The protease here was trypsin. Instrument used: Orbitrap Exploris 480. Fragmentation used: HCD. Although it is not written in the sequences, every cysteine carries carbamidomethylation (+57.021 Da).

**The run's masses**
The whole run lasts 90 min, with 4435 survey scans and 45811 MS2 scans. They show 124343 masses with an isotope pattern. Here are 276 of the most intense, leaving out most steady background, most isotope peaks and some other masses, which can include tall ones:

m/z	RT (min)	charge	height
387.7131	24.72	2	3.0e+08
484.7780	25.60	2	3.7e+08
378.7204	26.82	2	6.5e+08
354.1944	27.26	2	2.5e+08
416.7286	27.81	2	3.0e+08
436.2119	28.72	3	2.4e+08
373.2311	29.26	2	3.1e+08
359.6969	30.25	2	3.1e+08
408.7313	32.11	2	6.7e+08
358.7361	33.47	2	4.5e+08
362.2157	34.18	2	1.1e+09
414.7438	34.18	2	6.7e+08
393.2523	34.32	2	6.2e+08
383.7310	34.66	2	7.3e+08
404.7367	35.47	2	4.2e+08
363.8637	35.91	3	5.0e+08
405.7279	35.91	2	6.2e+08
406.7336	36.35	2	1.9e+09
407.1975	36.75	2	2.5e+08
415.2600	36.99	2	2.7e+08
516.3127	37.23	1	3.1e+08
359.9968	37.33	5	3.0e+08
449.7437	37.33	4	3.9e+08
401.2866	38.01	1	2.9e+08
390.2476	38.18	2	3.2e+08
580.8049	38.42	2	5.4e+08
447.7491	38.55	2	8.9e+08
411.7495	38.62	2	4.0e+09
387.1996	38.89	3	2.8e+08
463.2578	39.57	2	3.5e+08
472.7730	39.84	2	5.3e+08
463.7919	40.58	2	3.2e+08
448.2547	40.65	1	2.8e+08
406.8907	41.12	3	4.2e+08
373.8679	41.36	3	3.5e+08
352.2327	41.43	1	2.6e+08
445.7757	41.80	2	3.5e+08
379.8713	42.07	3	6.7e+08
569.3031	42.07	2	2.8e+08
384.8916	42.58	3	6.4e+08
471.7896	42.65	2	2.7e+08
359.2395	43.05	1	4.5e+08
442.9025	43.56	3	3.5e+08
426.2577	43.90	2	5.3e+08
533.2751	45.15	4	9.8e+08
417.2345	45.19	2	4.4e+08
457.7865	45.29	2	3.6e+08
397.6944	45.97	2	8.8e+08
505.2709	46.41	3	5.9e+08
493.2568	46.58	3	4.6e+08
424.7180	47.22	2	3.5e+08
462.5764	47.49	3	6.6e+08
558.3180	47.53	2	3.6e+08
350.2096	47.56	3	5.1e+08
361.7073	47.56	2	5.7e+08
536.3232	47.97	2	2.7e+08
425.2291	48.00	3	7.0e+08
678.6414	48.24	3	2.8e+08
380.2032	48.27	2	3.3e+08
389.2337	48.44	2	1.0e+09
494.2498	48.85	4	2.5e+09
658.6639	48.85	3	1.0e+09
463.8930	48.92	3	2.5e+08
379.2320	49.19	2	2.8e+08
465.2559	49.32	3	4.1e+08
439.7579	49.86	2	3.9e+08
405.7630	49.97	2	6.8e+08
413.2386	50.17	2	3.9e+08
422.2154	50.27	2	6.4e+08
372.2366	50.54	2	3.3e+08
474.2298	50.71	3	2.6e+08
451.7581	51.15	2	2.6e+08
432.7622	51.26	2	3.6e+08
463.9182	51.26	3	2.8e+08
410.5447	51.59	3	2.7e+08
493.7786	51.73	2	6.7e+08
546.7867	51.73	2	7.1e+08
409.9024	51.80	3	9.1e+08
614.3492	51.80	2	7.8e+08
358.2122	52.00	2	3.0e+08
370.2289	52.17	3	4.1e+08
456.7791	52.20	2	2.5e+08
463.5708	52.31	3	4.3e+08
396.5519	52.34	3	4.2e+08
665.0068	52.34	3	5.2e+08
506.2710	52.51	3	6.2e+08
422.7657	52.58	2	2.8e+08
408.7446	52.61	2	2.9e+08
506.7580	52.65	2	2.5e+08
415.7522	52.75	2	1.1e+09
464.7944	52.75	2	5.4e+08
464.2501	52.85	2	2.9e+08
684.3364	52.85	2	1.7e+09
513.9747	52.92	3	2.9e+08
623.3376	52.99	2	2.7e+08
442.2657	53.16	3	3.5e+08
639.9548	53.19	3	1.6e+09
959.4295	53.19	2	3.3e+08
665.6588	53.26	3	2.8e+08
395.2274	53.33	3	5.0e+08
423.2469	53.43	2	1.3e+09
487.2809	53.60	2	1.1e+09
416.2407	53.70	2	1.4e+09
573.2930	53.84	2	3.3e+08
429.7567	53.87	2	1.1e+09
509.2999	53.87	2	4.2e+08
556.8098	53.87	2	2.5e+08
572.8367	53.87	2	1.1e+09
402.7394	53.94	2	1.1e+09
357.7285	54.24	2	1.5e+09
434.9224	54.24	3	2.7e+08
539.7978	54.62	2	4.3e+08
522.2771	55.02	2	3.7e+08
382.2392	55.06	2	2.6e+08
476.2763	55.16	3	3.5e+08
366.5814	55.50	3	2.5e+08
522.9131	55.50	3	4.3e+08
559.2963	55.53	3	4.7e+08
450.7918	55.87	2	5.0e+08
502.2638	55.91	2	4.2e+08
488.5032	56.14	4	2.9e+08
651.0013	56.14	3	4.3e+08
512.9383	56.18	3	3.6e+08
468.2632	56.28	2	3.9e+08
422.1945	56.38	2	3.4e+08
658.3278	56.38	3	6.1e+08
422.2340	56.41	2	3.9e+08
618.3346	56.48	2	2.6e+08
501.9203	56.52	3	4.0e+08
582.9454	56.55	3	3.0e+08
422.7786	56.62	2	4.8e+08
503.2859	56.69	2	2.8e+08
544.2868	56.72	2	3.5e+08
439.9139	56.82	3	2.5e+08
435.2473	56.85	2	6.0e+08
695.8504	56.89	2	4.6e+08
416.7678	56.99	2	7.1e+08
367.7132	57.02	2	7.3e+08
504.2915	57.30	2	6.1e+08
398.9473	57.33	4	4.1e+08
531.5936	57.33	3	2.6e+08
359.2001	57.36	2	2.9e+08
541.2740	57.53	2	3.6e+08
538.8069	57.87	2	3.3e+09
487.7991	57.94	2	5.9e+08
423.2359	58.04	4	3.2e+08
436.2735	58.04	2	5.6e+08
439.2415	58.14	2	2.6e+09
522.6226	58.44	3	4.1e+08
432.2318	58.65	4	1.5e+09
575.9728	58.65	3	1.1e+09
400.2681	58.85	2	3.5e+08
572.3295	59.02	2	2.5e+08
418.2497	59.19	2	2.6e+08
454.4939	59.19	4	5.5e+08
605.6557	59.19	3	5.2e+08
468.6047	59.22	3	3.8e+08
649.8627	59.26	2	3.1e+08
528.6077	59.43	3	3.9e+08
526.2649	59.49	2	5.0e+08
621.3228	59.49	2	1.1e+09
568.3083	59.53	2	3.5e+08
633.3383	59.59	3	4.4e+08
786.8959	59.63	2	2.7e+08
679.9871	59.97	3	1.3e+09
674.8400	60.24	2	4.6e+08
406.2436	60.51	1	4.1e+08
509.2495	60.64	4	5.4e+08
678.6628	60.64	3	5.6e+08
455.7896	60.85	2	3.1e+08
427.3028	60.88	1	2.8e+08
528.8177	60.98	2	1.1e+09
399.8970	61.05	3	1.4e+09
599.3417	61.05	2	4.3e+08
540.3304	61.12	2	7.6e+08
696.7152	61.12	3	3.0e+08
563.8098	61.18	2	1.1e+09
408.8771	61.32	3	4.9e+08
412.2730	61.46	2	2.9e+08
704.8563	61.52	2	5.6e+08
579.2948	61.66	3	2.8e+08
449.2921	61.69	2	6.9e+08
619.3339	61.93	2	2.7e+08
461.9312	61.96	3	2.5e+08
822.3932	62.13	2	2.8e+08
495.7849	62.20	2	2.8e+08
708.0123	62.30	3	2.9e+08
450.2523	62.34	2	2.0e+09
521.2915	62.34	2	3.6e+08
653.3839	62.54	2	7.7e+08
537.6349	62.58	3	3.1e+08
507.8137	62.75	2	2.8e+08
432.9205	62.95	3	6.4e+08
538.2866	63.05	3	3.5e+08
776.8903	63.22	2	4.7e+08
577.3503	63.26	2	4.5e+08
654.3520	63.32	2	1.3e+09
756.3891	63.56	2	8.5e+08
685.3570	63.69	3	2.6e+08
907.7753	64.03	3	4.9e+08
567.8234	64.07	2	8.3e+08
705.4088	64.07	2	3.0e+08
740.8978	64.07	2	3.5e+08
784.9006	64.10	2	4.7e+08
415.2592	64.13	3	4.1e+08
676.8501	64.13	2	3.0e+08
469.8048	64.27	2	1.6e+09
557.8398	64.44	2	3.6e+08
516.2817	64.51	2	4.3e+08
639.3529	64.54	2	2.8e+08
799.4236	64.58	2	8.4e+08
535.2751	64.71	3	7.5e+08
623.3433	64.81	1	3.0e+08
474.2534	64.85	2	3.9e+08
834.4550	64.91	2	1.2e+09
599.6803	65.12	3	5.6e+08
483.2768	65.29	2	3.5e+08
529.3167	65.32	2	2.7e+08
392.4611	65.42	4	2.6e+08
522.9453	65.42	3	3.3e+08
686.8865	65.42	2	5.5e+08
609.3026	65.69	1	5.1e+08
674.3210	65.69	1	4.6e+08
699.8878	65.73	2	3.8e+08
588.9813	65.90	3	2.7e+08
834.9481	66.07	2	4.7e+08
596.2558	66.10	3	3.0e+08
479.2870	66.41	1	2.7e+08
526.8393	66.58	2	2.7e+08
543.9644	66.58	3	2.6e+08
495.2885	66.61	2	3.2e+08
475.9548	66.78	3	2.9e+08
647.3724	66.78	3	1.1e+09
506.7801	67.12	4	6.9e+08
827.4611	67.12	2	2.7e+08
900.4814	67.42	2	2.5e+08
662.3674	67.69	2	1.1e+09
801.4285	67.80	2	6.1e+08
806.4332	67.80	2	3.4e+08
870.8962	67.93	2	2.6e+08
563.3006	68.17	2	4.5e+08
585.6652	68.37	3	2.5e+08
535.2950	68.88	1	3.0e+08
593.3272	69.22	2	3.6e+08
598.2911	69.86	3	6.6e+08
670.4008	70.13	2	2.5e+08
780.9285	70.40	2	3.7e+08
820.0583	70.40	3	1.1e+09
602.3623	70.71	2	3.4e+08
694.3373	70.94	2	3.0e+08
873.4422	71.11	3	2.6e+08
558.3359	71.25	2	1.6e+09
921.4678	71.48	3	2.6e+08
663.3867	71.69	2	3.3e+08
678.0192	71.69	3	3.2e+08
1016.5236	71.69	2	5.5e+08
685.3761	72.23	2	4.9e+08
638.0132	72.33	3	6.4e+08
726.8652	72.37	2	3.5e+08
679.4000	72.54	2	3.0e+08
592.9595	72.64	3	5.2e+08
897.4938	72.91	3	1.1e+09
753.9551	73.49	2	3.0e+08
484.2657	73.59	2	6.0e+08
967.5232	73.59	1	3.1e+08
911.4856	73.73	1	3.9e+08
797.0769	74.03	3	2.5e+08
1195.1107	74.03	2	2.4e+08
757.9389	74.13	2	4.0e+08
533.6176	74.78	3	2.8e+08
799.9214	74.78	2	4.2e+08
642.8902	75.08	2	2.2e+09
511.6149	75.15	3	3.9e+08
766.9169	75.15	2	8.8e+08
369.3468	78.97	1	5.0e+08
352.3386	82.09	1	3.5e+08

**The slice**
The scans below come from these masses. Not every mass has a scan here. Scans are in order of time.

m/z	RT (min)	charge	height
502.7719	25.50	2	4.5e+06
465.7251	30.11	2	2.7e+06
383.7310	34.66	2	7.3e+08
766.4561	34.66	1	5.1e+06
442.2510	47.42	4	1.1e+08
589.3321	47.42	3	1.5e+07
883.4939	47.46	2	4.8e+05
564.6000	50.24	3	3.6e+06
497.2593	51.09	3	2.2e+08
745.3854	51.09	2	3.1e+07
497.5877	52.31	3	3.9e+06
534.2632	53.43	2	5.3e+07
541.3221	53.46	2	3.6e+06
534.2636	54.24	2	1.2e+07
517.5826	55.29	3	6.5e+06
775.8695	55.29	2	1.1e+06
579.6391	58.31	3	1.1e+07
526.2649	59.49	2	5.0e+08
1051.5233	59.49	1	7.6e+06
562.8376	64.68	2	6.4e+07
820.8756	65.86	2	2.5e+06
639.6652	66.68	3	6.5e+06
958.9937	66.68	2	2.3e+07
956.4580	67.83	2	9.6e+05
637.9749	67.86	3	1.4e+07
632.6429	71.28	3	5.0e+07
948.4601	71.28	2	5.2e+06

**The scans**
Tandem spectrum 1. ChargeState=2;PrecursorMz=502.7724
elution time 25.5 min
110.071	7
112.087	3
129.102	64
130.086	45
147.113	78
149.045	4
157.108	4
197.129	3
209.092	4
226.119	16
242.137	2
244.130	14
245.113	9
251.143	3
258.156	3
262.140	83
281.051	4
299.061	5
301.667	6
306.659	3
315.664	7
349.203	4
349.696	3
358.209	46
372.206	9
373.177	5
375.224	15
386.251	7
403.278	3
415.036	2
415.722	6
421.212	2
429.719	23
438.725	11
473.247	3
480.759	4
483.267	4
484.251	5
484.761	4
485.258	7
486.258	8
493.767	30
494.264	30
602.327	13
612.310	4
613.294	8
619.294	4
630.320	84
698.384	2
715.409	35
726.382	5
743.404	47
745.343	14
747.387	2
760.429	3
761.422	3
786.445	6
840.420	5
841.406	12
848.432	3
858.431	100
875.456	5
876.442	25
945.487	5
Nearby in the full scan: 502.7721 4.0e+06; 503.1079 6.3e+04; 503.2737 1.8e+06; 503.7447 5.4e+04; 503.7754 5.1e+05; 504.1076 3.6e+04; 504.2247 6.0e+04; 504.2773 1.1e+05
Ion assignments:
  147.113 y1
  262.140 y2
  375.224 y3
  619.294 y5
  747.387 y6
  848.432 y7
  258.156 b2
  386.251 b3
  251.143 b4++
  630.320 b5
  315.664 b5++
  743.404 b6
  372.206 b6++
  858.431 b7
  429.719 b7++
  129.102 y1-H2O
  130.086 y1-NH3
  244.130 y2-H2O
  245.113 y2-NH3
  486.258 y4-H2O
  483.267 b4-H2O
  484.251 b4-NH3
  242.137 b4-H2O++
  612.310 b5-H2O
  613.294 b5-NH3
  306.659 b5-H2O++
  726.382 b6-NH3
  840.420 b7-H2O
  841.406 b7-NH3
  602.327 a5
  715.409 a6
  493.767 precursor-H2O++
  112.087 imm R-NH3
  494.264 precursor-H2O++ 13C
Hits:
- RTKDEIDK (prob. 99%)

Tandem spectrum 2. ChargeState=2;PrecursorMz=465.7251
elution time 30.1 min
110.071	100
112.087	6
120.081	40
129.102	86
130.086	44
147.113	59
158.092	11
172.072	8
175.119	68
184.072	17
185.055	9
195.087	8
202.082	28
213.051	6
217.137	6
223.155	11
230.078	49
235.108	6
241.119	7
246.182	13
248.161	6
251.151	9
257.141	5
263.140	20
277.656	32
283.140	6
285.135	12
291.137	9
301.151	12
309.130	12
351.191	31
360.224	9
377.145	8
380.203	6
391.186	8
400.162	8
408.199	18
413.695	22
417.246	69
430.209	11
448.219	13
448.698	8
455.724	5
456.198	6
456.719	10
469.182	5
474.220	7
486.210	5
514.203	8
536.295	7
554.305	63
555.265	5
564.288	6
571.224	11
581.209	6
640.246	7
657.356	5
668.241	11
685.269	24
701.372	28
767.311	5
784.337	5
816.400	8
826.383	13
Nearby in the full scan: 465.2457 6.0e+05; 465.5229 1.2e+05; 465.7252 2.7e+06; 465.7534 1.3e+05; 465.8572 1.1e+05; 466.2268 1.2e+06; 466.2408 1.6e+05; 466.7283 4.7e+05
Ion assignments:
  147.113 y1
  246.182 y2
  360.224 y3
  417.246 y4
  554.305 y5
  277.656 y5++
  701.372 y6
  351.191 y6++
  816.400 y7
  230.078 b2
  377.145 b3
  514.203 b4
  571.224 b5
  685.269 b6
  784.337 b7
  129.102 y1-H2O
  130.086 y1-NH3
  213.051 b2-NH3
  668.241 b6-NH3
  767.311 b7-NH3
  202.082 a2
  486.210 a4
  456.719 precursor-H2O++
  172.072 internal GN
  195.087 internal HG
  257.141 internal FH-CO
  285.135 internal FH
  309.130 internal HGN
  400.162 internal DFH
  408.199 internal HGNV
  456.198 internal FHGN
  110.071 imm H
  120.081 imm F
Hits:
- NDFHGNVK (prob. 99%)

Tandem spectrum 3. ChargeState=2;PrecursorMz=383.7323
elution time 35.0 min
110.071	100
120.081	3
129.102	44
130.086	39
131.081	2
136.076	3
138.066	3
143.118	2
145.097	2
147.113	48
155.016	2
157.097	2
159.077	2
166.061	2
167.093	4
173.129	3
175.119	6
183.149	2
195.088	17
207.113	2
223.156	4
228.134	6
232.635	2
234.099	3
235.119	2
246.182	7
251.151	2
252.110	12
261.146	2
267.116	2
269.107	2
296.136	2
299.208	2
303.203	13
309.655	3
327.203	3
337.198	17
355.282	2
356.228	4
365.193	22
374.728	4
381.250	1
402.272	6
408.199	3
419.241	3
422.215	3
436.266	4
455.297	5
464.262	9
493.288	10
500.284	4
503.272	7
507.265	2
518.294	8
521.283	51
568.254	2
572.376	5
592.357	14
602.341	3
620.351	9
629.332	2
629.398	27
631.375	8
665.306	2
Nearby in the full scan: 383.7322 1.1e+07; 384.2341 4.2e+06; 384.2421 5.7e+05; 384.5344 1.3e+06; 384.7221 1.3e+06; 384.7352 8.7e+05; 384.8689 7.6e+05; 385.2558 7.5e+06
Ion assignments:
  147.113 y1
  246.182 y2
  303.203 y3
  402.272 y4
  572.376 y6
  629.398 y7
  195.088 b2
  252.110 b3
  365.193 b4
  464.262 b5
  232.635 b5++
  521.283 b6
  261.146 b6++
  620.351 b7
  129.102 y1-H2O
  130.086 y1-NH3
  234.099 b3-H2O
  503.272 b6-H2O
  602.341 b7-H2O
  167.093 a2
  337.198 a4
  436.266 a5
  493.288 a6
  592.357 a7
  374.728 precursor-H2O++
  157.097 internal VG
  228.134 internal GGI
  327.203 internal GGIV
  110.071 imm H
Hits:
- HGGIVGVK (prob. 99%)

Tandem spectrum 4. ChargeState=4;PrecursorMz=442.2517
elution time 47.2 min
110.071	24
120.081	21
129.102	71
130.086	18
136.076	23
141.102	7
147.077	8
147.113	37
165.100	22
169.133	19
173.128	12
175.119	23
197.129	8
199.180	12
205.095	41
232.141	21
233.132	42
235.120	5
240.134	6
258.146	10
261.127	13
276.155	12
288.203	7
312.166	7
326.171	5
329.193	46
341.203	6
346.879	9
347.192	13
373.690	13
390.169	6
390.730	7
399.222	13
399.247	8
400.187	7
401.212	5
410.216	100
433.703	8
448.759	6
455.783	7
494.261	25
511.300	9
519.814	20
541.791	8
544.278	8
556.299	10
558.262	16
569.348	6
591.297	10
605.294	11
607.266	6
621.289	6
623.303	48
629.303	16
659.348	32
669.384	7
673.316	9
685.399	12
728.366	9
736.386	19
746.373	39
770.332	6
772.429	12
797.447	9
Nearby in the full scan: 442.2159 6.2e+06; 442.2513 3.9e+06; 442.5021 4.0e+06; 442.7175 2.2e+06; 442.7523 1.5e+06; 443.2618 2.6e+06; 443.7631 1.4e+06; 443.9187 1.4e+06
Ion assignments:
  175.119 y1
  232.141 y2
  329.193 y3
  165.100 y3++
  558.262 y5
  629.303 y6
  728.366 y7
  399.247 b7++
  455.783 b8++
  519.814 b9++
  346.879 b9+++
  569.348 b10++
  312.166 y3-NH3
  390.730 b7-NH3++
  511.300 b9-NH3++
  556.299 internal PHIAH
  669.384 internal PHIAHI
  110.071 imm H
Hits:
- KLPHIAHIQVADNPGR (prob. 99%)

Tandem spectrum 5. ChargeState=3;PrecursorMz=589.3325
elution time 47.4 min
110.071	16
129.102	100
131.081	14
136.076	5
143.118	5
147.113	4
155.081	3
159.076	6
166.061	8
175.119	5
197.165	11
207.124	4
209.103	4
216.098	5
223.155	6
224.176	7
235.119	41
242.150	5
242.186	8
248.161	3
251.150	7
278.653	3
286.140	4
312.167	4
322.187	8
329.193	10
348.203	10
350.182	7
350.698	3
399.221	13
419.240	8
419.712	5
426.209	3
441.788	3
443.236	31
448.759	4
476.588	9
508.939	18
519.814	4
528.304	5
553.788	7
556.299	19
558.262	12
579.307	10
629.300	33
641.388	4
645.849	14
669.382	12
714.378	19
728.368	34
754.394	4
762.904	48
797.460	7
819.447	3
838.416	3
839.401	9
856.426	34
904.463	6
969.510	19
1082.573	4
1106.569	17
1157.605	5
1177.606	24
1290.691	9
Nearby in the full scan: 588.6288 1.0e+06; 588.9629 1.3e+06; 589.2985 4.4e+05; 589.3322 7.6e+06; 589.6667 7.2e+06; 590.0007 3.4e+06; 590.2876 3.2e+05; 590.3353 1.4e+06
Same neutral mass as scan 4, in a different charge state and at about the same time. Recurring here: scan 4's b9++, y1, y3, y5, y6 and y7.
Ion assignments:
  175.119 y1
  329.193 y3
  443.236 y4
  558.262 y5
  629.300 y6
  728.368 y7
  856.426 y8
  969.510 y9
  1106.569 y10
  553.788 y10++
  1177.606 y11
  1290.691 y12
  645.849 y12++
  714.378 y13++
  476.588 y13+++
  762.904 y14++
  508.939 y14+++
  819.447 y15++
  242.186 b2
  519.814 b9++
  312.167 y3-NH3
  426.209 y4-NH3
  838.416 y8-H2O
  839.401 y8-NH3
  419.712 y8-H2O++
  754.394 y14-NH3++
  224.176 b2-H2O
  155.081 internal PG
  207.124 internal PH-CO
  209.103 internal AH
  223.155 internal HI-CO
  235.119 internal PH
  242.150 internal IQ
  251.150 internal HI
  286.140 internal VAD
  322.187 internal HIA
  348.203 internal LPH
  419.240 internal PHIA
  556.299 internal PHIAH
  669.382 internal PHIAHI
  110.071 imm H
Hits:
- KLPHIAHIQVADNPGR (prob. 99%)

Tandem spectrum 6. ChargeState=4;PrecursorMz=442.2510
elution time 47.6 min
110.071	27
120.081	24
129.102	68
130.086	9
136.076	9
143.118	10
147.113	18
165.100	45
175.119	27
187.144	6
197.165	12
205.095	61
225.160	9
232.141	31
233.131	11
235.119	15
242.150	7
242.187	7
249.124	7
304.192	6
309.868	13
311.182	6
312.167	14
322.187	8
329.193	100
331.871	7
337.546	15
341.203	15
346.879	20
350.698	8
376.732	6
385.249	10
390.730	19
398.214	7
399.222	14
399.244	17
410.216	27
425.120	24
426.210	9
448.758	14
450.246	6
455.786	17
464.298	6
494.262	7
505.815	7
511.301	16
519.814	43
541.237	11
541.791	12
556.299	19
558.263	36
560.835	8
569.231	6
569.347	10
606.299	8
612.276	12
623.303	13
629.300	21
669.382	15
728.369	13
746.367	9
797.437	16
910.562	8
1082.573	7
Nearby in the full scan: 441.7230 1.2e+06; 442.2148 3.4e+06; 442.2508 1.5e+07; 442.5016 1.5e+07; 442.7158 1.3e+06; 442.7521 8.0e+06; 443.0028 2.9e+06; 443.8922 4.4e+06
Same neutral mass as scan 5, at another charge and at about the same time. Recurring here: that scan's b2, b9++, y1, y3, y5, y6 and y7.
Ion assignments:
  175.119 y1
  232.141 y2
  329.193 y3
  165.100 y3++
  558.263 y5
  629.300 y6
  728.369 y7
  242.187 b2
  399.244 b7++
  910.562 b8
  455.786 b8++
  304.192 b8+++
  519.814 b9++
  346.879 b9+++
  569.347 b10++
  311.182 y3-H2O
  312.167 y3-NH3
  426.210 y4-NH3
  541.237 y5-NH3
  612.276 y6-NH3
  225.160 b2-NH3
  390.730 b7-NH3++
  511.301 b9-NH3++
  560.835 b10-NH3++
  235.119 internal PH
  242.150 internal IQ
  322.187 internal HIA
  450.246 internal AHIQ
  556.299 internal PHIAH
  669.382 internal PHIAHI
  110.071 imm H
Hits:
- KLPHIAHIQVADNPGR (prob. 99%)

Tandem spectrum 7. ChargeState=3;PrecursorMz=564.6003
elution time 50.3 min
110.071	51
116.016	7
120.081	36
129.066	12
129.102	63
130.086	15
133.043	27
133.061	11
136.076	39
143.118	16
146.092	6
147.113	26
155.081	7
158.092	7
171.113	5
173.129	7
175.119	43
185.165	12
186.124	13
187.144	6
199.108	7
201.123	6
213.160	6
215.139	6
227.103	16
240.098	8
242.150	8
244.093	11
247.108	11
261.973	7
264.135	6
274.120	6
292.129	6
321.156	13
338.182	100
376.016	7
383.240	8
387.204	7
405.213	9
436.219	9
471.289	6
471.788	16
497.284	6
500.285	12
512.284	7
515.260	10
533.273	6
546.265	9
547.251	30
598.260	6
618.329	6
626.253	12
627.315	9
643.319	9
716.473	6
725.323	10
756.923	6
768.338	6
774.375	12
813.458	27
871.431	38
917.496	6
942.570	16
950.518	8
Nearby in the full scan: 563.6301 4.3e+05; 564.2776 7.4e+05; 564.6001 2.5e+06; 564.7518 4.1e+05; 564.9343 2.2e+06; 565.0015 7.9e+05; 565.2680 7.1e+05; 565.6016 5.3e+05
Ion assignments:
  147.113 y1
  383.240 y3
  512.284 y4
  627.315 y5
  774.375 y6
  871.431 y7
  436.219 y7++
  292.129 b2
  405.213 b3
  533.273 b4
  129.102 y1-H2O
  130.086 y1-NH3
  274.120 b2-H2O
  387.204 b3-H2O
  515.260 b4-H2O
  643.319 b5-H2O
  264.135 a2
  626.253 internal PFDEH
  725.323 internal PFDEHV
  110.071 imm H
  120.081 imm F
  133.043 imm C(cam)
  136.076 imm Y
Hits:
- QYLQQCPFDEHVK (prob. 99%)

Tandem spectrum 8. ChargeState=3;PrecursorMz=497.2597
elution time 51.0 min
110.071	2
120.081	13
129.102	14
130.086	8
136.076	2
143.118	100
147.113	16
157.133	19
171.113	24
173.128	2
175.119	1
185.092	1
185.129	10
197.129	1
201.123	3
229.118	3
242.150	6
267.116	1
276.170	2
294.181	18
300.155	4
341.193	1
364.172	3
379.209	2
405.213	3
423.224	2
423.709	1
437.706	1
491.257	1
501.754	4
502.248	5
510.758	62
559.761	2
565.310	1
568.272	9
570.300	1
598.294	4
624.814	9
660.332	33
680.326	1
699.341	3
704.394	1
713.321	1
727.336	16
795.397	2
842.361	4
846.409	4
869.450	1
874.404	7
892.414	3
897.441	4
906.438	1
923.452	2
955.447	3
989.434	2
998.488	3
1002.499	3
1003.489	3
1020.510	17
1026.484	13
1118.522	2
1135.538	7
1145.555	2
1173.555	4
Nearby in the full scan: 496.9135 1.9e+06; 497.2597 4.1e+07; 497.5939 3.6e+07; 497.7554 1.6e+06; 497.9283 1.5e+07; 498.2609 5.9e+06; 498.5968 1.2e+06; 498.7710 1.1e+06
Ion assignments:
  147.113 y1
  294.181 y2
  423.224 y3
  680.326 y5
  923.452 y7
  1020.510 y8
  510.758 y8++
  1135.538 y9
  568.272 y9++
  624.814 y10++
  660.332 y11++
  171.113 b2
  242.150 b3
  129.102 y1-H2O
  130.086 y1-NH3
  276.170 y2-H2O
  405.213 y3-H2O
  906.438 y7-NH3
  1002.499 y8-H2O
  1003.489 y8-NH3
  501.754 y8-H2O++
  502.248 y8-NH3++
  559.761 y9-NH3++
  143.118 a2
  491.257 precursor-H2O+++
  157.133 internal IA-CO
  185.092 internal PS
  185.129 internal IA
  201.123 internal LD-CO
  229.118 internal LD
  300.155 internal ALD
  341.193 internal PSR
  598.294 internal PSRQE
  727.336 internal PSRQEE
  120.081 imm F
Hits:
- GIALDPSRQEEFK (prob. 99%)

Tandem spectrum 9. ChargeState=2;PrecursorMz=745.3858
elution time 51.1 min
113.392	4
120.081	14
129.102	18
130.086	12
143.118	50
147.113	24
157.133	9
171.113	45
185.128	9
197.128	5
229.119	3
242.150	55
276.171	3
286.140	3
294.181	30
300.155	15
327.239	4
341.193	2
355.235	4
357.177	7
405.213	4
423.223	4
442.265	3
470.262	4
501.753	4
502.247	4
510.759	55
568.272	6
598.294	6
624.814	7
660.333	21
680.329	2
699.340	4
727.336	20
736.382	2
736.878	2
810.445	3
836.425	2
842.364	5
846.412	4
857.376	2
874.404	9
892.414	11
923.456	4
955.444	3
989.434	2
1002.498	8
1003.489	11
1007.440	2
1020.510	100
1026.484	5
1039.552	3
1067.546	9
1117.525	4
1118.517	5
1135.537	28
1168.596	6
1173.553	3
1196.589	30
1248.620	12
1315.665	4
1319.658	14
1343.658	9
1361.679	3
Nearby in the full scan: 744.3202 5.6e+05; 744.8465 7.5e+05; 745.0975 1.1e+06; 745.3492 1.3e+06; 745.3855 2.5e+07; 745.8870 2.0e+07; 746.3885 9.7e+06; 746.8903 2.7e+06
Same neutral mass as scan 8, at another charge and at about the same time. Shared peaks include scan 8's y5, y7, y8, y8++, y9, y9++, y10++ and y11++.
Ion assignments:
  147.113 y1
  294.181 y2
  423.223 y3
  680.329 y5
  836.425 y6
  923.456 y7
  1020.510 y8
  510.759 y8++
  1135.537 y9
  568.272 y9++
  1248.620 y10
  624.814 y10++
  1319.658 y11
  660.333 y11++
  171.113 b2
  242.150 b3
  355.235 b4
  470.262 b5
  810.445 b8
  1067.546 b10
  1196.589 b11
  1343.658 b12
  129.102 y1-H2O
  130.086 y1-NH3
  276.171 y2-H2O
  405.213 y3-H2O
  1002.498 y8-H2O
  1003.489 y8-NH3
  501.753 y8-H2O++
  502.247 y8-NH3++
  1117.525 y9-H2O
  1118.517 y9-NH3
  143.118 a2
  327.239 a4
  442.265 a5
  1039.552 a10
  1168.596 a11
  1315.665 a12
  736.382 precursor-H2O++
  736.878 precursor-NH3++
  157.133 internal IA-CO
  185.128 internal IA
  229.119 internal LD
  300.155 internal ALD
  341.193 internal PSR
  598.294 internal PSRQE
  727.336 internal PSRQEE
  120.081 imm F
Hits:
- GIALDPSRQEEFK (prob. 99%)

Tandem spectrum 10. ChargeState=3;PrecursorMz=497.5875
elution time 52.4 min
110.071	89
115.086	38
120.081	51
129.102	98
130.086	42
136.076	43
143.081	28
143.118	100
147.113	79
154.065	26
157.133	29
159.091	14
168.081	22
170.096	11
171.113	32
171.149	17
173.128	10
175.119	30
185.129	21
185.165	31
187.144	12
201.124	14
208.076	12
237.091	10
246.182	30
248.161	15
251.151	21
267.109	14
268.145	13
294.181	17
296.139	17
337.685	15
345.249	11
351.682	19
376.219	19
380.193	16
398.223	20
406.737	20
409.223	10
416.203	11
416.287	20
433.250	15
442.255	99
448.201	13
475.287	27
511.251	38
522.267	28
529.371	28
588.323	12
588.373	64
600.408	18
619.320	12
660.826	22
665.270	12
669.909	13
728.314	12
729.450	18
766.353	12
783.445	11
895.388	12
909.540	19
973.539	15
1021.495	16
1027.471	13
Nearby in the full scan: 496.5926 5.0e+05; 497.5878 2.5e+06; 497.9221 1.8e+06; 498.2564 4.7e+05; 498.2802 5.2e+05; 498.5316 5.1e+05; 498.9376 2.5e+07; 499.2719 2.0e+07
Relative to scan 8, the neutral mass is about 0.98 Da heavier. The peaks in common include scan 8's b2, y1 and y2. Moved by the same mass, divided by the ion's charge: that scan's y8 to 1021.495, y8++ to 511.251, y11++ to 660.826.
Ion assignments:
  147.113 y1
  294.181 y2
  1021.495 y8
  511.251 y8++
  660.826 y11++
  171.113 b2
  129.102 y1-H2O
  130.086 y1-NH3
  143.118 a2
  120.081 imm F
Hits:
- GIALDPSRQ(deam)EEFK (prob. 60%)

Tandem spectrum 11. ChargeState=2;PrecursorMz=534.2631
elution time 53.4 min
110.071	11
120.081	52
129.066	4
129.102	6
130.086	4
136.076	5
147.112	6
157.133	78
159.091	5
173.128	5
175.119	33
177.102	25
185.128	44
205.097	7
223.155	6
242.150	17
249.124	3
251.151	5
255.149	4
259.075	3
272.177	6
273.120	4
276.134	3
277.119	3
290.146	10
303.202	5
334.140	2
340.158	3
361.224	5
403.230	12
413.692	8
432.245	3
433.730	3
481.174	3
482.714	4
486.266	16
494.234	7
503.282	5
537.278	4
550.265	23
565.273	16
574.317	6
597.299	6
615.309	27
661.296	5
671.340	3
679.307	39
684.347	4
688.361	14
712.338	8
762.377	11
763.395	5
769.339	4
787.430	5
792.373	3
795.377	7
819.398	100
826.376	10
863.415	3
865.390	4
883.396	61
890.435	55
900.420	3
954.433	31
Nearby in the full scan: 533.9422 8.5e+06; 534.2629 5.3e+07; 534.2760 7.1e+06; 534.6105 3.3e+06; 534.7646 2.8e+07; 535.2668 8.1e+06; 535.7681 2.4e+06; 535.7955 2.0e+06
Ion assignments:
  175.119 y1
  290.146 y2
  403.230 y3
  550.265 y4
  679.307 y5
  340.158 y5++
  826.376 y6
  413.692 y6++
  883.396 y7
  954.433 y8
  185.128 b2
  242.150 b3
  273.120 y2-NH3
  486.266 y4-CH4SO
  615.309 y5-CH4SO
  661.296 y5-H2O
  762.377 y6-CH4SO
  819.398 y7-CH4SO
  865.390 y7-H2O
  890.435 y8-CH4SO
  157.133 a2
  129.066 internal AG
  177.102 internal GF-CO
  205.097 internal GF
  249.124 internal FE-CO
  276.134 internal AGF
  277.119 internal FE
  334.140 internal GFE
  481.174 internal GFEM(ox)
  120.081 imm F
Hits:
- LAGFEM(ox)IDR (prob. 99%)
Apparently also in the isolation window: HIGADAFTVNAAEGVK (3+), giving y1 147.112, b2 251.151, y3 303.202, y4 432.245, b5 494.234, y5 503.282, b6 565.273, y6 574.317, y7 688.361, b7 712.338, y8 787.430

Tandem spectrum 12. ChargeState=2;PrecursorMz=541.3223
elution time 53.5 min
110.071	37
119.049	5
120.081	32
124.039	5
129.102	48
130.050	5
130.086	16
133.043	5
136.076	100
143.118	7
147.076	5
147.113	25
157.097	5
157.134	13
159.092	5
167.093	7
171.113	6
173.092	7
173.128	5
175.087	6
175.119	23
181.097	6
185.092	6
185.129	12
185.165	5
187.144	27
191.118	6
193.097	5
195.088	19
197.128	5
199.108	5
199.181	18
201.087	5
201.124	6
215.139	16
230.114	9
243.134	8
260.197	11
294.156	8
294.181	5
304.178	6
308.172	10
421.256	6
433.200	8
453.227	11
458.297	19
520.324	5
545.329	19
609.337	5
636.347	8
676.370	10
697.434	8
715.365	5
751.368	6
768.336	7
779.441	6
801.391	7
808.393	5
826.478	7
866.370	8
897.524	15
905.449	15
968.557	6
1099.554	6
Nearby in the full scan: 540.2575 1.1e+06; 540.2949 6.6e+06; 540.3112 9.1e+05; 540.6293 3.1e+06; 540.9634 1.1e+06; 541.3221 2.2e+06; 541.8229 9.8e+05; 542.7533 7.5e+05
Ion assignments:
  147.076 y1
  697.434 y6
  826.478 y7
  897.524 y8
  968.557 y9
  185.129 b2
  130.050 y1-NH3
  201.087 y2-NH3
  157.134 a2
Hits:
- LAAELRPIAQ (prob. 80%)

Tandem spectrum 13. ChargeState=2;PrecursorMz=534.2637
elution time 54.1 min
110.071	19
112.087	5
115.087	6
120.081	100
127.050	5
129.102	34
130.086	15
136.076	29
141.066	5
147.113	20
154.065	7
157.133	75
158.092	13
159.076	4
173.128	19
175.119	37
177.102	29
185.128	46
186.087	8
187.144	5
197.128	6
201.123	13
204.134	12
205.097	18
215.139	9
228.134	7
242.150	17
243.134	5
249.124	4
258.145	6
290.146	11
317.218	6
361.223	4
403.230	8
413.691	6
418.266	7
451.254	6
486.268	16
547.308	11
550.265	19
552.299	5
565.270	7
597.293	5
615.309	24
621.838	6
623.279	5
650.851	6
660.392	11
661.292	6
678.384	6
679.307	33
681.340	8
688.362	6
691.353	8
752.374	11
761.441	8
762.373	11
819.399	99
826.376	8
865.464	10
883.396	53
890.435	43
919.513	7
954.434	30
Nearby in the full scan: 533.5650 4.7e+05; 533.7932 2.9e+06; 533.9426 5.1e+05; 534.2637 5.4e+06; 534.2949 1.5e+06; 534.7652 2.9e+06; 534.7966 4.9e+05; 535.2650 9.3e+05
Same precursor as scan 11. Shared peaks include scan 11's y2, y3, y4, y5, y6, y6++, y7 and y8.
Ion assignments:
  175.119 y1
  290.146 y2
  403.230 y3
  550.265 y4
  679.307 y5
  826.376 y6
  413.691 y6++
  883.396 y7
  954.434 y8
  185.128 b2
  242.150 b3
  158.092 y1-NH3
  486.268 y4-CH4SO
  615.309 y5-CH4SO
  661.292 y5-H2O
  762.373 y6-CH4SO
  819.399 y7-CH4SO
  890.435 y8-CH4SO
  157.133 a2
  112.087 imm R-NH3
  120.081 imm F
Hits:
- LAGFEM(ox)IDR (prob. 99%)
Apparently also in the isolation window: FGTTIETLGK (2+), giving y1 147.113, y2 204.134, b2 205.097, y3 317.218, y4 418.266, y5 547.308, y6 660.392, y7 761.441, y9 919.513

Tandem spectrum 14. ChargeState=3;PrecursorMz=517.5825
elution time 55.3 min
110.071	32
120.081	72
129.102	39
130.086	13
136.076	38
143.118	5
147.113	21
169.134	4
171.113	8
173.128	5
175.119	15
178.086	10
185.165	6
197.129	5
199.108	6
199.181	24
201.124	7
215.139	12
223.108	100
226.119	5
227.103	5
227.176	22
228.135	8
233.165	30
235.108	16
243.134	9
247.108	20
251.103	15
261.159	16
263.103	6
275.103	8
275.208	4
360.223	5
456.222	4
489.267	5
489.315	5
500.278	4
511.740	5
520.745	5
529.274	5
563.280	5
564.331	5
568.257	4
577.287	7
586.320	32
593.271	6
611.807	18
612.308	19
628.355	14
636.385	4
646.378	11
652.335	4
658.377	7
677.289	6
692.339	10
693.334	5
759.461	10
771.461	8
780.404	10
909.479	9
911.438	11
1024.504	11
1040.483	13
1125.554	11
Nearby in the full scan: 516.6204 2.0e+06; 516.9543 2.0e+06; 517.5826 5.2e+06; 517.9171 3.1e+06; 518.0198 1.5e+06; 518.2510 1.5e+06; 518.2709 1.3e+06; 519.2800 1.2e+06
Ion assignments:
  147.113 y1
  261.159 y2
  360.223 y3
  489.267 y4
  586.320 y5
  780.404 y7
  911.438 y8
  456.222 y8++
  1040.483 y9
  520.745 y9++
  577.287 y10++
  251.103 b2
  129.102 y1-H2O
  130.086 y1-NH3
  511.740 y9-H2O++
  223.108 a2
  199.108 internal PE-CO
  215.139 internal LE-CO
  227.103 internal PE
  243.134 internal LE
  110.071 imm H
  120.081 imm F
  136.076 imm Y
Hits:
- SYFLEMGHPEVNK (prob. 99%)

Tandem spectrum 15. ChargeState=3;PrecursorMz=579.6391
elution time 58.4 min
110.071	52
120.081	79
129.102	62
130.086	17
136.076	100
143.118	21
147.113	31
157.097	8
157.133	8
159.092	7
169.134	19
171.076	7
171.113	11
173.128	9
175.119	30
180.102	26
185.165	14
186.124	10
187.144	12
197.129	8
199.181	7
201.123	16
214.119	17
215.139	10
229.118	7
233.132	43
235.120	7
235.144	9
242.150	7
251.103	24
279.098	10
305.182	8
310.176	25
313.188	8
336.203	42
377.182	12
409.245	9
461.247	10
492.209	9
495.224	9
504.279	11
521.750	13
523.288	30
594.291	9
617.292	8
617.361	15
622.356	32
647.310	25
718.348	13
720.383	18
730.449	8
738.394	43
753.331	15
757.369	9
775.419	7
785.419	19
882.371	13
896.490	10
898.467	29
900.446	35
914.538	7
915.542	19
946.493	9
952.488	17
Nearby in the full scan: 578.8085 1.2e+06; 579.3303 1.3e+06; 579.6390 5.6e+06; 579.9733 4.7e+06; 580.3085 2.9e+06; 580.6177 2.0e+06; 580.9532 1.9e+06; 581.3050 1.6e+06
Ion assignments:
  147.113 y1
  310.176 y2
  409.245 y3
  523.288 y4
  622.356 y5
  785.419 y6
  900.446 y7
  336.203 b3
  738.394 b7
  952.488 b9
  129.102 y1-H2O
  130.086 y1-NH3
  720.383 b7-H2O
  157.097 internal GV
  186.124 internal VN-CO
  214.119 internal VN
  235.120 internal HP
  251.103 internal DY-CO
  279.098 internal DY
  313.188 internal VNV
  377.182 internal YVN
  492.209 internal DYVN
  617.292 internal PFTGVD
  110.071 imm H
  120.081 imm F
  136.076 imm Y
Hits:
- VVHPFTGVDYVNVYK (prob. 99%)

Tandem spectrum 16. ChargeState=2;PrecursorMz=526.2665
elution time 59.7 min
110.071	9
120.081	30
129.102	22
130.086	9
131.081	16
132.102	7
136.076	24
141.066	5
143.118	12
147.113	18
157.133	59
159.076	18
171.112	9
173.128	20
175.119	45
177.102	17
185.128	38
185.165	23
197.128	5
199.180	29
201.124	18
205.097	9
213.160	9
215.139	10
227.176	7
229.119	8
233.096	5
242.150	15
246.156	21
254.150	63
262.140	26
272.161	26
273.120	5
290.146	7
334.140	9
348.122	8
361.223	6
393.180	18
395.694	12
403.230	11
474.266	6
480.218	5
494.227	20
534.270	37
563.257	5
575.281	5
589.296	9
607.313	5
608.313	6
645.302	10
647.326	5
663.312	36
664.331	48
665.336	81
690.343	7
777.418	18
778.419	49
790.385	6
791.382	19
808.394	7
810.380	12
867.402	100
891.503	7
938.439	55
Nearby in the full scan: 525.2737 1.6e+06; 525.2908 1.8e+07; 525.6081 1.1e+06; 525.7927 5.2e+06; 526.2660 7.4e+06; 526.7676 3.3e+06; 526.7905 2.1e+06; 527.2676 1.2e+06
Relative to scan 11, this peptide measures about 15.99 Da lighter. The peaks in common include that scan's b2, b3, y1, y2 and y3. Shifted by that mass: that scan's y4 to 534.270, y5 to 663.312, y6 to 810.380, y7 to 867.402, y8 to 938.439.
Ion assignments:
  175.119 y1
  290.146 y2
  403.230 y3
  534.270 y4
  663.312 y5
  810.380 y6
  867.402 y7
  938.439 y8
  185.128 b2
  242.150 b3
  273.120 y2-NH3
  645.302 y5-H2O
  157.133 a2
  334.140 internal GFE
  120.081 imm F
Hits:
- LAGFEMIDR (prob. 99%)

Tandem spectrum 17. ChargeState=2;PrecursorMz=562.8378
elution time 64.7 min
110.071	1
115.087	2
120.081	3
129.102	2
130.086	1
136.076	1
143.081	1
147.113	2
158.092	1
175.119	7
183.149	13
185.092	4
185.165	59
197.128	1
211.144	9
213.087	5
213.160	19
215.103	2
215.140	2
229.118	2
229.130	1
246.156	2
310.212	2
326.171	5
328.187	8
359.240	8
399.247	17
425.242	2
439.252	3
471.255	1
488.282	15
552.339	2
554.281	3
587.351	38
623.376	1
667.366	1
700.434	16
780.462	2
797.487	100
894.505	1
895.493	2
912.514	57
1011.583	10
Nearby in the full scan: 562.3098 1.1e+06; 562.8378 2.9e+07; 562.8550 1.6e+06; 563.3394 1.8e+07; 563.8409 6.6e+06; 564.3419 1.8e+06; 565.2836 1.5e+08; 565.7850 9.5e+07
Ion assignments:
  175.119 y1
  246.156 y2
  359.240 y3
  488.282 y4
  587.351 y5
  700.434 y6
  797.487 y7
  399.247 y7++
  912.514 y8
  1011.583 y9
  213.160 b2
  328.187 b3
  425.242 b4
  158.092 y1-NH3
  229.130 y2-NH3
  471.255 y4-NH3
  780.462 y7-NH3
  894.505 y8-H2O
  895.493 y8-NH3
  185.165 a2
  183.149 internal PI-CO
  185.092 internal DP-CO
  211.144 internal PI
  213.087 internal DP
  215.103 internal VD
  229.118 internal VE
  310.212 internal PIV
  326.171 internal DPI
  439.252 internal PIVE
  552.339 internal PIVEL
  623.376 internal PIVELA
Hits:
- IVDPIVELAR (prob. 99%)

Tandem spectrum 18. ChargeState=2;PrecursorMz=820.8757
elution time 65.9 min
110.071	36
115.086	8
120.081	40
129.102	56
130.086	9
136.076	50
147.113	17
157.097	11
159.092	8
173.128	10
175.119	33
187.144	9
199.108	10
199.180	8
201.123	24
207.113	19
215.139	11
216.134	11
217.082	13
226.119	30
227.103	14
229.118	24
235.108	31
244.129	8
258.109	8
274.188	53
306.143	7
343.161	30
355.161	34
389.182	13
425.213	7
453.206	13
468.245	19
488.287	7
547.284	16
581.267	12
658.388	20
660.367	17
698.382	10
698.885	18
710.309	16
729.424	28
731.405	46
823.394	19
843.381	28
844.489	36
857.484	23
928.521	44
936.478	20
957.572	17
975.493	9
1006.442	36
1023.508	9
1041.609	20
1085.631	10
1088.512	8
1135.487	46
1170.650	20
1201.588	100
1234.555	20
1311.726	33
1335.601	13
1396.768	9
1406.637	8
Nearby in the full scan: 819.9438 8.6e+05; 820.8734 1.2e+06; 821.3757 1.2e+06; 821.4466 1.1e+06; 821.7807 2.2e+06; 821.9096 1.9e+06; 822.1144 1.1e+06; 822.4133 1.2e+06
Ion assignments:
  175.119 y1
  843.381 y7
  1006.442 y8
  1135.487 y9
  1234.555 y10
  1406.637 y12
  235.108 b2
  306.143 b3
  1335.601 b12
  389.182 b4-H2O
  207.113 a2
  226.119 internal AAT-H2O
  244.129 internal AAT
  120.081 imm F
  136.076 imm Y
Hits:
- YAATVEYGGFEFMR (prob. 99%)

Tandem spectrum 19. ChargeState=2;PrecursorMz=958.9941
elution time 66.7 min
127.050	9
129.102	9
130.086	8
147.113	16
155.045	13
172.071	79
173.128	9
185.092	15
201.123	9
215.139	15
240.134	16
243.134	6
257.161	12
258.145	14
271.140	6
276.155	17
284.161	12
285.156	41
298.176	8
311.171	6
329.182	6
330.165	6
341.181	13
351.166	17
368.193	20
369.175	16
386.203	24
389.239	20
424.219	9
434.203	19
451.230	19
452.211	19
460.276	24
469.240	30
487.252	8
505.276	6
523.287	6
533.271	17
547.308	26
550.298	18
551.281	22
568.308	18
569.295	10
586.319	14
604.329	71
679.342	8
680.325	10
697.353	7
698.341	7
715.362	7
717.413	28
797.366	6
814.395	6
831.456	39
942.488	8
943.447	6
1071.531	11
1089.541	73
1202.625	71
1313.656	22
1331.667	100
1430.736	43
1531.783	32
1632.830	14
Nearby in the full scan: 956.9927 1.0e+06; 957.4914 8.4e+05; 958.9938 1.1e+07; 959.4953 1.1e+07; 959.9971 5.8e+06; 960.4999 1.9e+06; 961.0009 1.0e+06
Ion assignments:
  147.113 y1
  276.155 y2
  389.239 y3
  460.276 y4
  547.308 y5
  604.329 y6
  717.413 y7
  831.456 y8
  1089.541 y10
  1202.625 y11
  1331.667 y12
  1430.736 y13
  1531.783 y14
  1632.830 y15
  172.071 b2
  285.156 b3
  386.203 b4
  487.252 b5
  586.319 b6
  715.362 b7
  1313.656 b12
  129.102 y1-H2O
  130.086 y1-NH3
  258.145 y2-H2O
  942.488 y9-H2O
  1071.531 y10-H2O
  155.045 b2-NH3
  368.193 b4-H2O
  369.175 b4-NH3
  469.240 b5-H2O
  568.308 b6-H2O
  569.295 b6-NH3
  697.353 b7-H2O
  698.341 b7-NH3
  257.161 a3
  173.128 internal TV-CO
  201.123 internal TV
  215.139 internal LT
  243.134 internal EL
  311.171 internal NLT-H2O
  329.182 internal NLT
  330.165 internal TVE
Hits:
- GNLTTVELEENLGSALEK (prob. 99%)

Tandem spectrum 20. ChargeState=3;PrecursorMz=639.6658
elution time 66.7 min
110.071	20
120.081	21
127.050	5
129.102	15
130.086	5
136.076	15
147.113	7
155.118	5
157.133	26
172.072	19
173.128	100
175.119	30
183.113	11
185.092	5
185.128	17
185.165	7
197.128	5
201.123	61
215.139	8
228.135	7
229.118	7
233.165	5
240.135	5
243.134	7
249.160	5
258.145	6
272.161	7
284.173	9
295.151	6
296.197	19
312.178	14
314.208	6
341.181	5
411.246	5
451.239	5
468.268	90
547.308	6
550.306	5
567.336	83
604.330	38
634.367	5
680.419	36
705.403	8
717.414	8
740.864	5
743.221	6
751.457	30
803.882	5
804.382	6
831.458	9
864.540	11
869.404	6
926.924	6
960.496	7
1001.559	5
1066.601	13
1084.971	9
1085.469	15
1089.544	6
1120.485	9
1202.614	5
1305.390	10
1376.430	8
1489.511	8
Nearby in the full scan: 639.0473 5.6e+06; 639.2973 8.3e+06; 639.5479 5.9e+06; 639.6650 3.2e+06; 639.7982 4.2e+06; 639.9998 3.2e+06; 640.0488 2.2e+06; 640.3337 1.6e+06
The same neutral mass as scan 19, at another charge and at about the same time. The peaks in common include scan 19's b2, y1, y5, y6, y7, y8 and y10.
Ion assignments:
  147.113 y1
  547.308 y5
  604.330 y6
  717.414 y7
  831.458 y8
  960.496 y9
  1089.544 y10
  172.072 b2
  129.102 y1-H2O
  130.086 y1-NH3
  258.145 y2-H2O
Hits:
- GNLTTVELEENLGSALEK (prob. 90%)

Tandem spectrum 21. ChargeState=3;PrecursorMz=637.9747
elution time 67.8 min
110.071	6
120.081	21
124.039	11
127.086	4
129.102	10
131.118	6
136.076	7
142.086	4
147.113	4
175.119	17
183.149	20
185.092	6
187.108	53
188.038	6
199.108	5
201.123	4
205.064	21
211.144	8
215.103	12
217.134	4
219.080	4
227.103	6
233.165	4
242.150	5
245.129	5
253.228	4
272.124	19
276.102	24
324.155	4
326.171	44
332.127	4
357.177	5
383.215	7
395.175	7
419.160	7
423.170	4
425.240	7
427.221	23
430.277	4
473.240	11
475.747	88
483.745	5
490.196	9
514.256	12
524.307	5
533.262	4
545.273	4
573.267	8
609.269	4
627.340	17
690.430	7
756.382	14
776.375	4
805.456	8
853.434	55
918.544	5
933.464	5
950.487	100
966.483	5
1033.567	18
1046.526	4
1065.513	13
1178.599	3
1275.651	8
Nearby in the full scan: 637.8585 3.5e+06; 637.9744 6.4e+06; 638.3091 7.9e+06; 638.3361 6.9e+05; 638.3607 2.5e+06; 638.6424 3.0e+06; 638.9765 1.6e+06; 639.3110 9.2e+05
Ion assignments:
  175.119 y1
  383.215 y3
  514.256 y4
  627.340 y5
  756.382 y6
  853.434 y7
  427.221 y7++
  950.487 y8
  475.747 y8++
  1065.513 y9
  533.262 y9++
  1178.599 y10
  1275.651 y11
  215.103 b2
  272.124 b3
  419.160 b4
  490.196 b5
  933.464 y8-NH3
  573.267 b6-CH4SO
  187.108 a2
  183.149 internal PL-CO
  199.108 internal PE-CO
  205.064 internal GM(ox)
  211.144 internal PL
  217.134 internal FP-CO
  219.080 internal M(ox)A
  227.103 internal PE
  245.129 internal FP
  276.102 internal GM(ox)A
  324.155 internal PPE
  326.171 internal PLD
  423.170 internal GM(ox)AF
  473.240 internal FPLD
  110.071 imm H
  120.081 imm F
Hits:
- DVGM(ox)AFPLDPPELMAHR (prob. 99%)

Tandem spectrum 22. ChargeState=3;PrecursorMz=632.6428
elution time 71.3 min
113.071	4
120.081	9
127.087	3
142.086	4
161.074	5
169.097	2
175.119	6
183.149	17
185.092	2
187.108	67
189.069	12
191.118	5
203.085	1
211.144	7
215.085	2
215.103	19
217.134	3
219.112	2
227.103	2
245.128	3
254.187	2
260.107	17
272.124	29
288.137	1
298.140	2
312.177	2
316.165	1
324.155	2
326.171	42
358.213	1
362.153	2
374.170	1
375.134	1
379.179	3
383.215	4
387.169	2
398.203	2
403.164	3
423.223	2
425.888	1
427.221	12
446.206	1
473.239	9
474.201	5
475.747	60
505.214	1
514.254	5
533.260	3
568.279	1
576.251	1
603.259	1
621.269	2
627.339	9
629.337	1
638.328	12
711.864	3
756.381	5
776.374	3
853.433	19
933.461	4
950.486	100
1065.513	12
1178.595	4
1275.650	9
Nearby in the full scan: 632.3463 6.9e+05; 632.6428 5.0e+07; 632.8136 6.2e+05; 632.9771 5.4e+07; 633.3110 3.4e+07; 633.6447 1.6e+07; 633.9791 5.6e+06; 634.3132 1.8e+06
Compared with scan 21, this peptide measures about 16.00 Da lighter. Shared peaks include that scan's y7, y7++, y8, y8++, y9, y9++, y10 and y11. Moved by the same mass: that scan's b4 to 403.164, b5 to 474.201.
Ion assignments:
  175.119 y1
  312.177 y2
  383.215 y3
  514.254 y4
  627.339 y5
  756.381 y6
  853.433 y7
  427.221 y7++
  950.486 y8
  475.747 y8++
  1065.513 y9
  533.260 y9++
  1178.595 y10
  1275.650 y11
  638.328 y11++
  711.864 y12++
  215.103 b2
  272.124 b3
  403.164 b4
  474.201 b5
  621.269 b6
  933.461 y8-NH3
  603.259 b6-H2O
  187.108 a2
  446.206 a5
  161.074 internal GM-CO
  183.149 internal PL-CO
  189.069 internal GM
  191.118 internal AF-CO
  203.085 internal MA
  211.144 internal PL
  217.134 internal FP-CO
  219.112 internal AF
  227.103 internal PE
  245.128 internal FP
  260.107 internal GMA
  288.137 internal VGM
  316.165 internal AFP
  324.155 internal PPE
  326.171 internal PLD
  358.213 internal FPL
  423.223 internal PLDP
  473.239 internal FPLD
  568.279 internal PPELM
  120.081 imm F
Hits:
- DVGMAFPLDPPELMAHR (prob. 99%)

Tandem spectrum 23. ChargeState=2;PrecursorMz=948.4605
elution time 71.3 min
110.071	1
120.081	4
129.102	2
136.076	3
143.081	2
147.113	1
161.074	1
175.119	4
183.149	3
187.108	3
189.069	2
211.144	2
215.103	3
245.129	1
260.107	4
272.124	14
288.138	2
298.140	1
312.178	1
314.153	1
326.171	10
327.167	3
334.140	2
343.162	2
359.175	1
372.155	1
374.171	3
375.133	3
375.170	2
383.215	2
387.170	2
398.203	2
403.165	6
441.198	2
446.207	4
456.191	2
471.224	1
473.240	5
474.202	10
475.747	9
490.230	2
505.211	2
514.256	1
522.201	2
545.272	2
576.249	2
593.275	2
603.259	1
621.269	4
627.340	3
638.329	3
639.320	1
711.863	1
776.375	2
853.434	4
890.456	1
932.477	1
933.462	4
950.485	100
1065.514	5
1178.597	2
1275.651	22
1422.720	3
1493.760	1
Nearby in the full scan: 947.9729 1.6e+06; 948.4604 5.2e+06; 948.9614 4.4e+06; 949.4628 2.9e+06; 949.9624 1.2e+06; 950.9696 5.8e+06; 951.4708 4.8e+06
The same neutral mass as scan 22, in a different charge state and at about the same time. Shared peaks include scan 22's y7, y8, y8++, y9, y10, y11, y11++ and y12++.
Ion assignments:
  175.119 y1
  312.178 y2
  383.215 y3
  514.256 y4
  627.340 y5
  853.434 y7
  950.485 y8
  475.747 y8++
  1065.514 y9
  1178.597 y10
  1275.651 y11
  638.329 y11++
  1422.720 y12
  711.863 y12++
  1493.760 y13
  215.103 b2
  272.124 b3
  403.165 b4
  474.202 b5
  621.269 b6
  932.477 y8-H2O
  933.462 y8-NH3
  456.191 b5-H2O
  603.259 b6-H2O
  187.108 a2
  375.170 a4
  446.207 a5
  593.275 a6
  161.074 internal GM-CO
  183.149 internal PL-CO
  189.069 internal GM
  211.144 internal PL
  245.129 internal FP
  260.107 internal GMA
  288.138 internal VGM
  326.171 internal PLD
  359.175 internal VGMA
  374.171 internal ELM
  471.224 internal PELM
  473.240 internal FPLD
  639.320 internal PPELMA
  110.071 imm H
  120.081 imm F
Hits:
- DVGMAFPLDPPELMAHR (prob. 99%)

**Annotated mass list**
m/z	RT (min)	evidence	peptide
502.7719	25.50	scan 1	RTKDEIDK
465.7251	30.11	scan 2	NDFHGNVK
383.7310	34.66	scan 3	HGGIVGVK
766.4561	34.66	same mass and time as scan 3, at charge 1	HGGIVGVK
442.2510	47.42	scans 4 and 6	KLPHIAHIQVADNPGR
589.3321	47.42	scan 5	KLPHIAHIQVADNPGR
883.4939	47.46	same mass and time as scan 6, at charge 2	KLPHIAHIQVADNPGR
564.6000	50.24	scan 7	QYLQQCPFDEHVK
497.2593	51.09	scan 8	GIALDPSRQEEFK
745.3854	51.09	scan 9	GIALDPSRQEEFK
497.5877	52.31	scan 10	GIALDPSRQ(deam)EEFK (uncertain)
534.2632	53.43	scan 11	LAGFEM(ox)IDR
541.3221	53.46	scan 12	LAAELRPIAQ (uncertain)
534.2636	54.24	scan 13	LAGFEM(ox)IDR
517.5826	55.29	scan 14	SYFLEMGHPEVNK
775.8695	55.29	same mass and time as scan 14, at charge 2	SYFLEMGHPEVNK
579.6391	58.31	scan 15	VVHPFTGVDYVNVYK
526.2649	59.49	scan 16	LAGFEMIDR
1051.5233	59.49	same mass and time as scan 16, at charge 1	LAGFEMIDR
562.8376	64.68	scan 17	IVDPIVELAR
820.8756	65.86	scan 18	YAATVEYGGFEFMR
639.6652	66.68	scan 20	GNLTTVELEENLGSALEK
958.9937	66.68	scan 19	GNLTTVELEENLGSALEK
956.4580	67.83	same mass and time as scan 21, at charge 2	DVGM(ox)AFPLDPPELMAHR
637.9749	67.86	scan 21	DVGM(ox)AFPLDPPELMAHR
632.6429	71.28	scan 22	DVGMAFPLDPPELMAHR
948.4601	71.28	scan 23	DVGMAFPLDPPELMAHR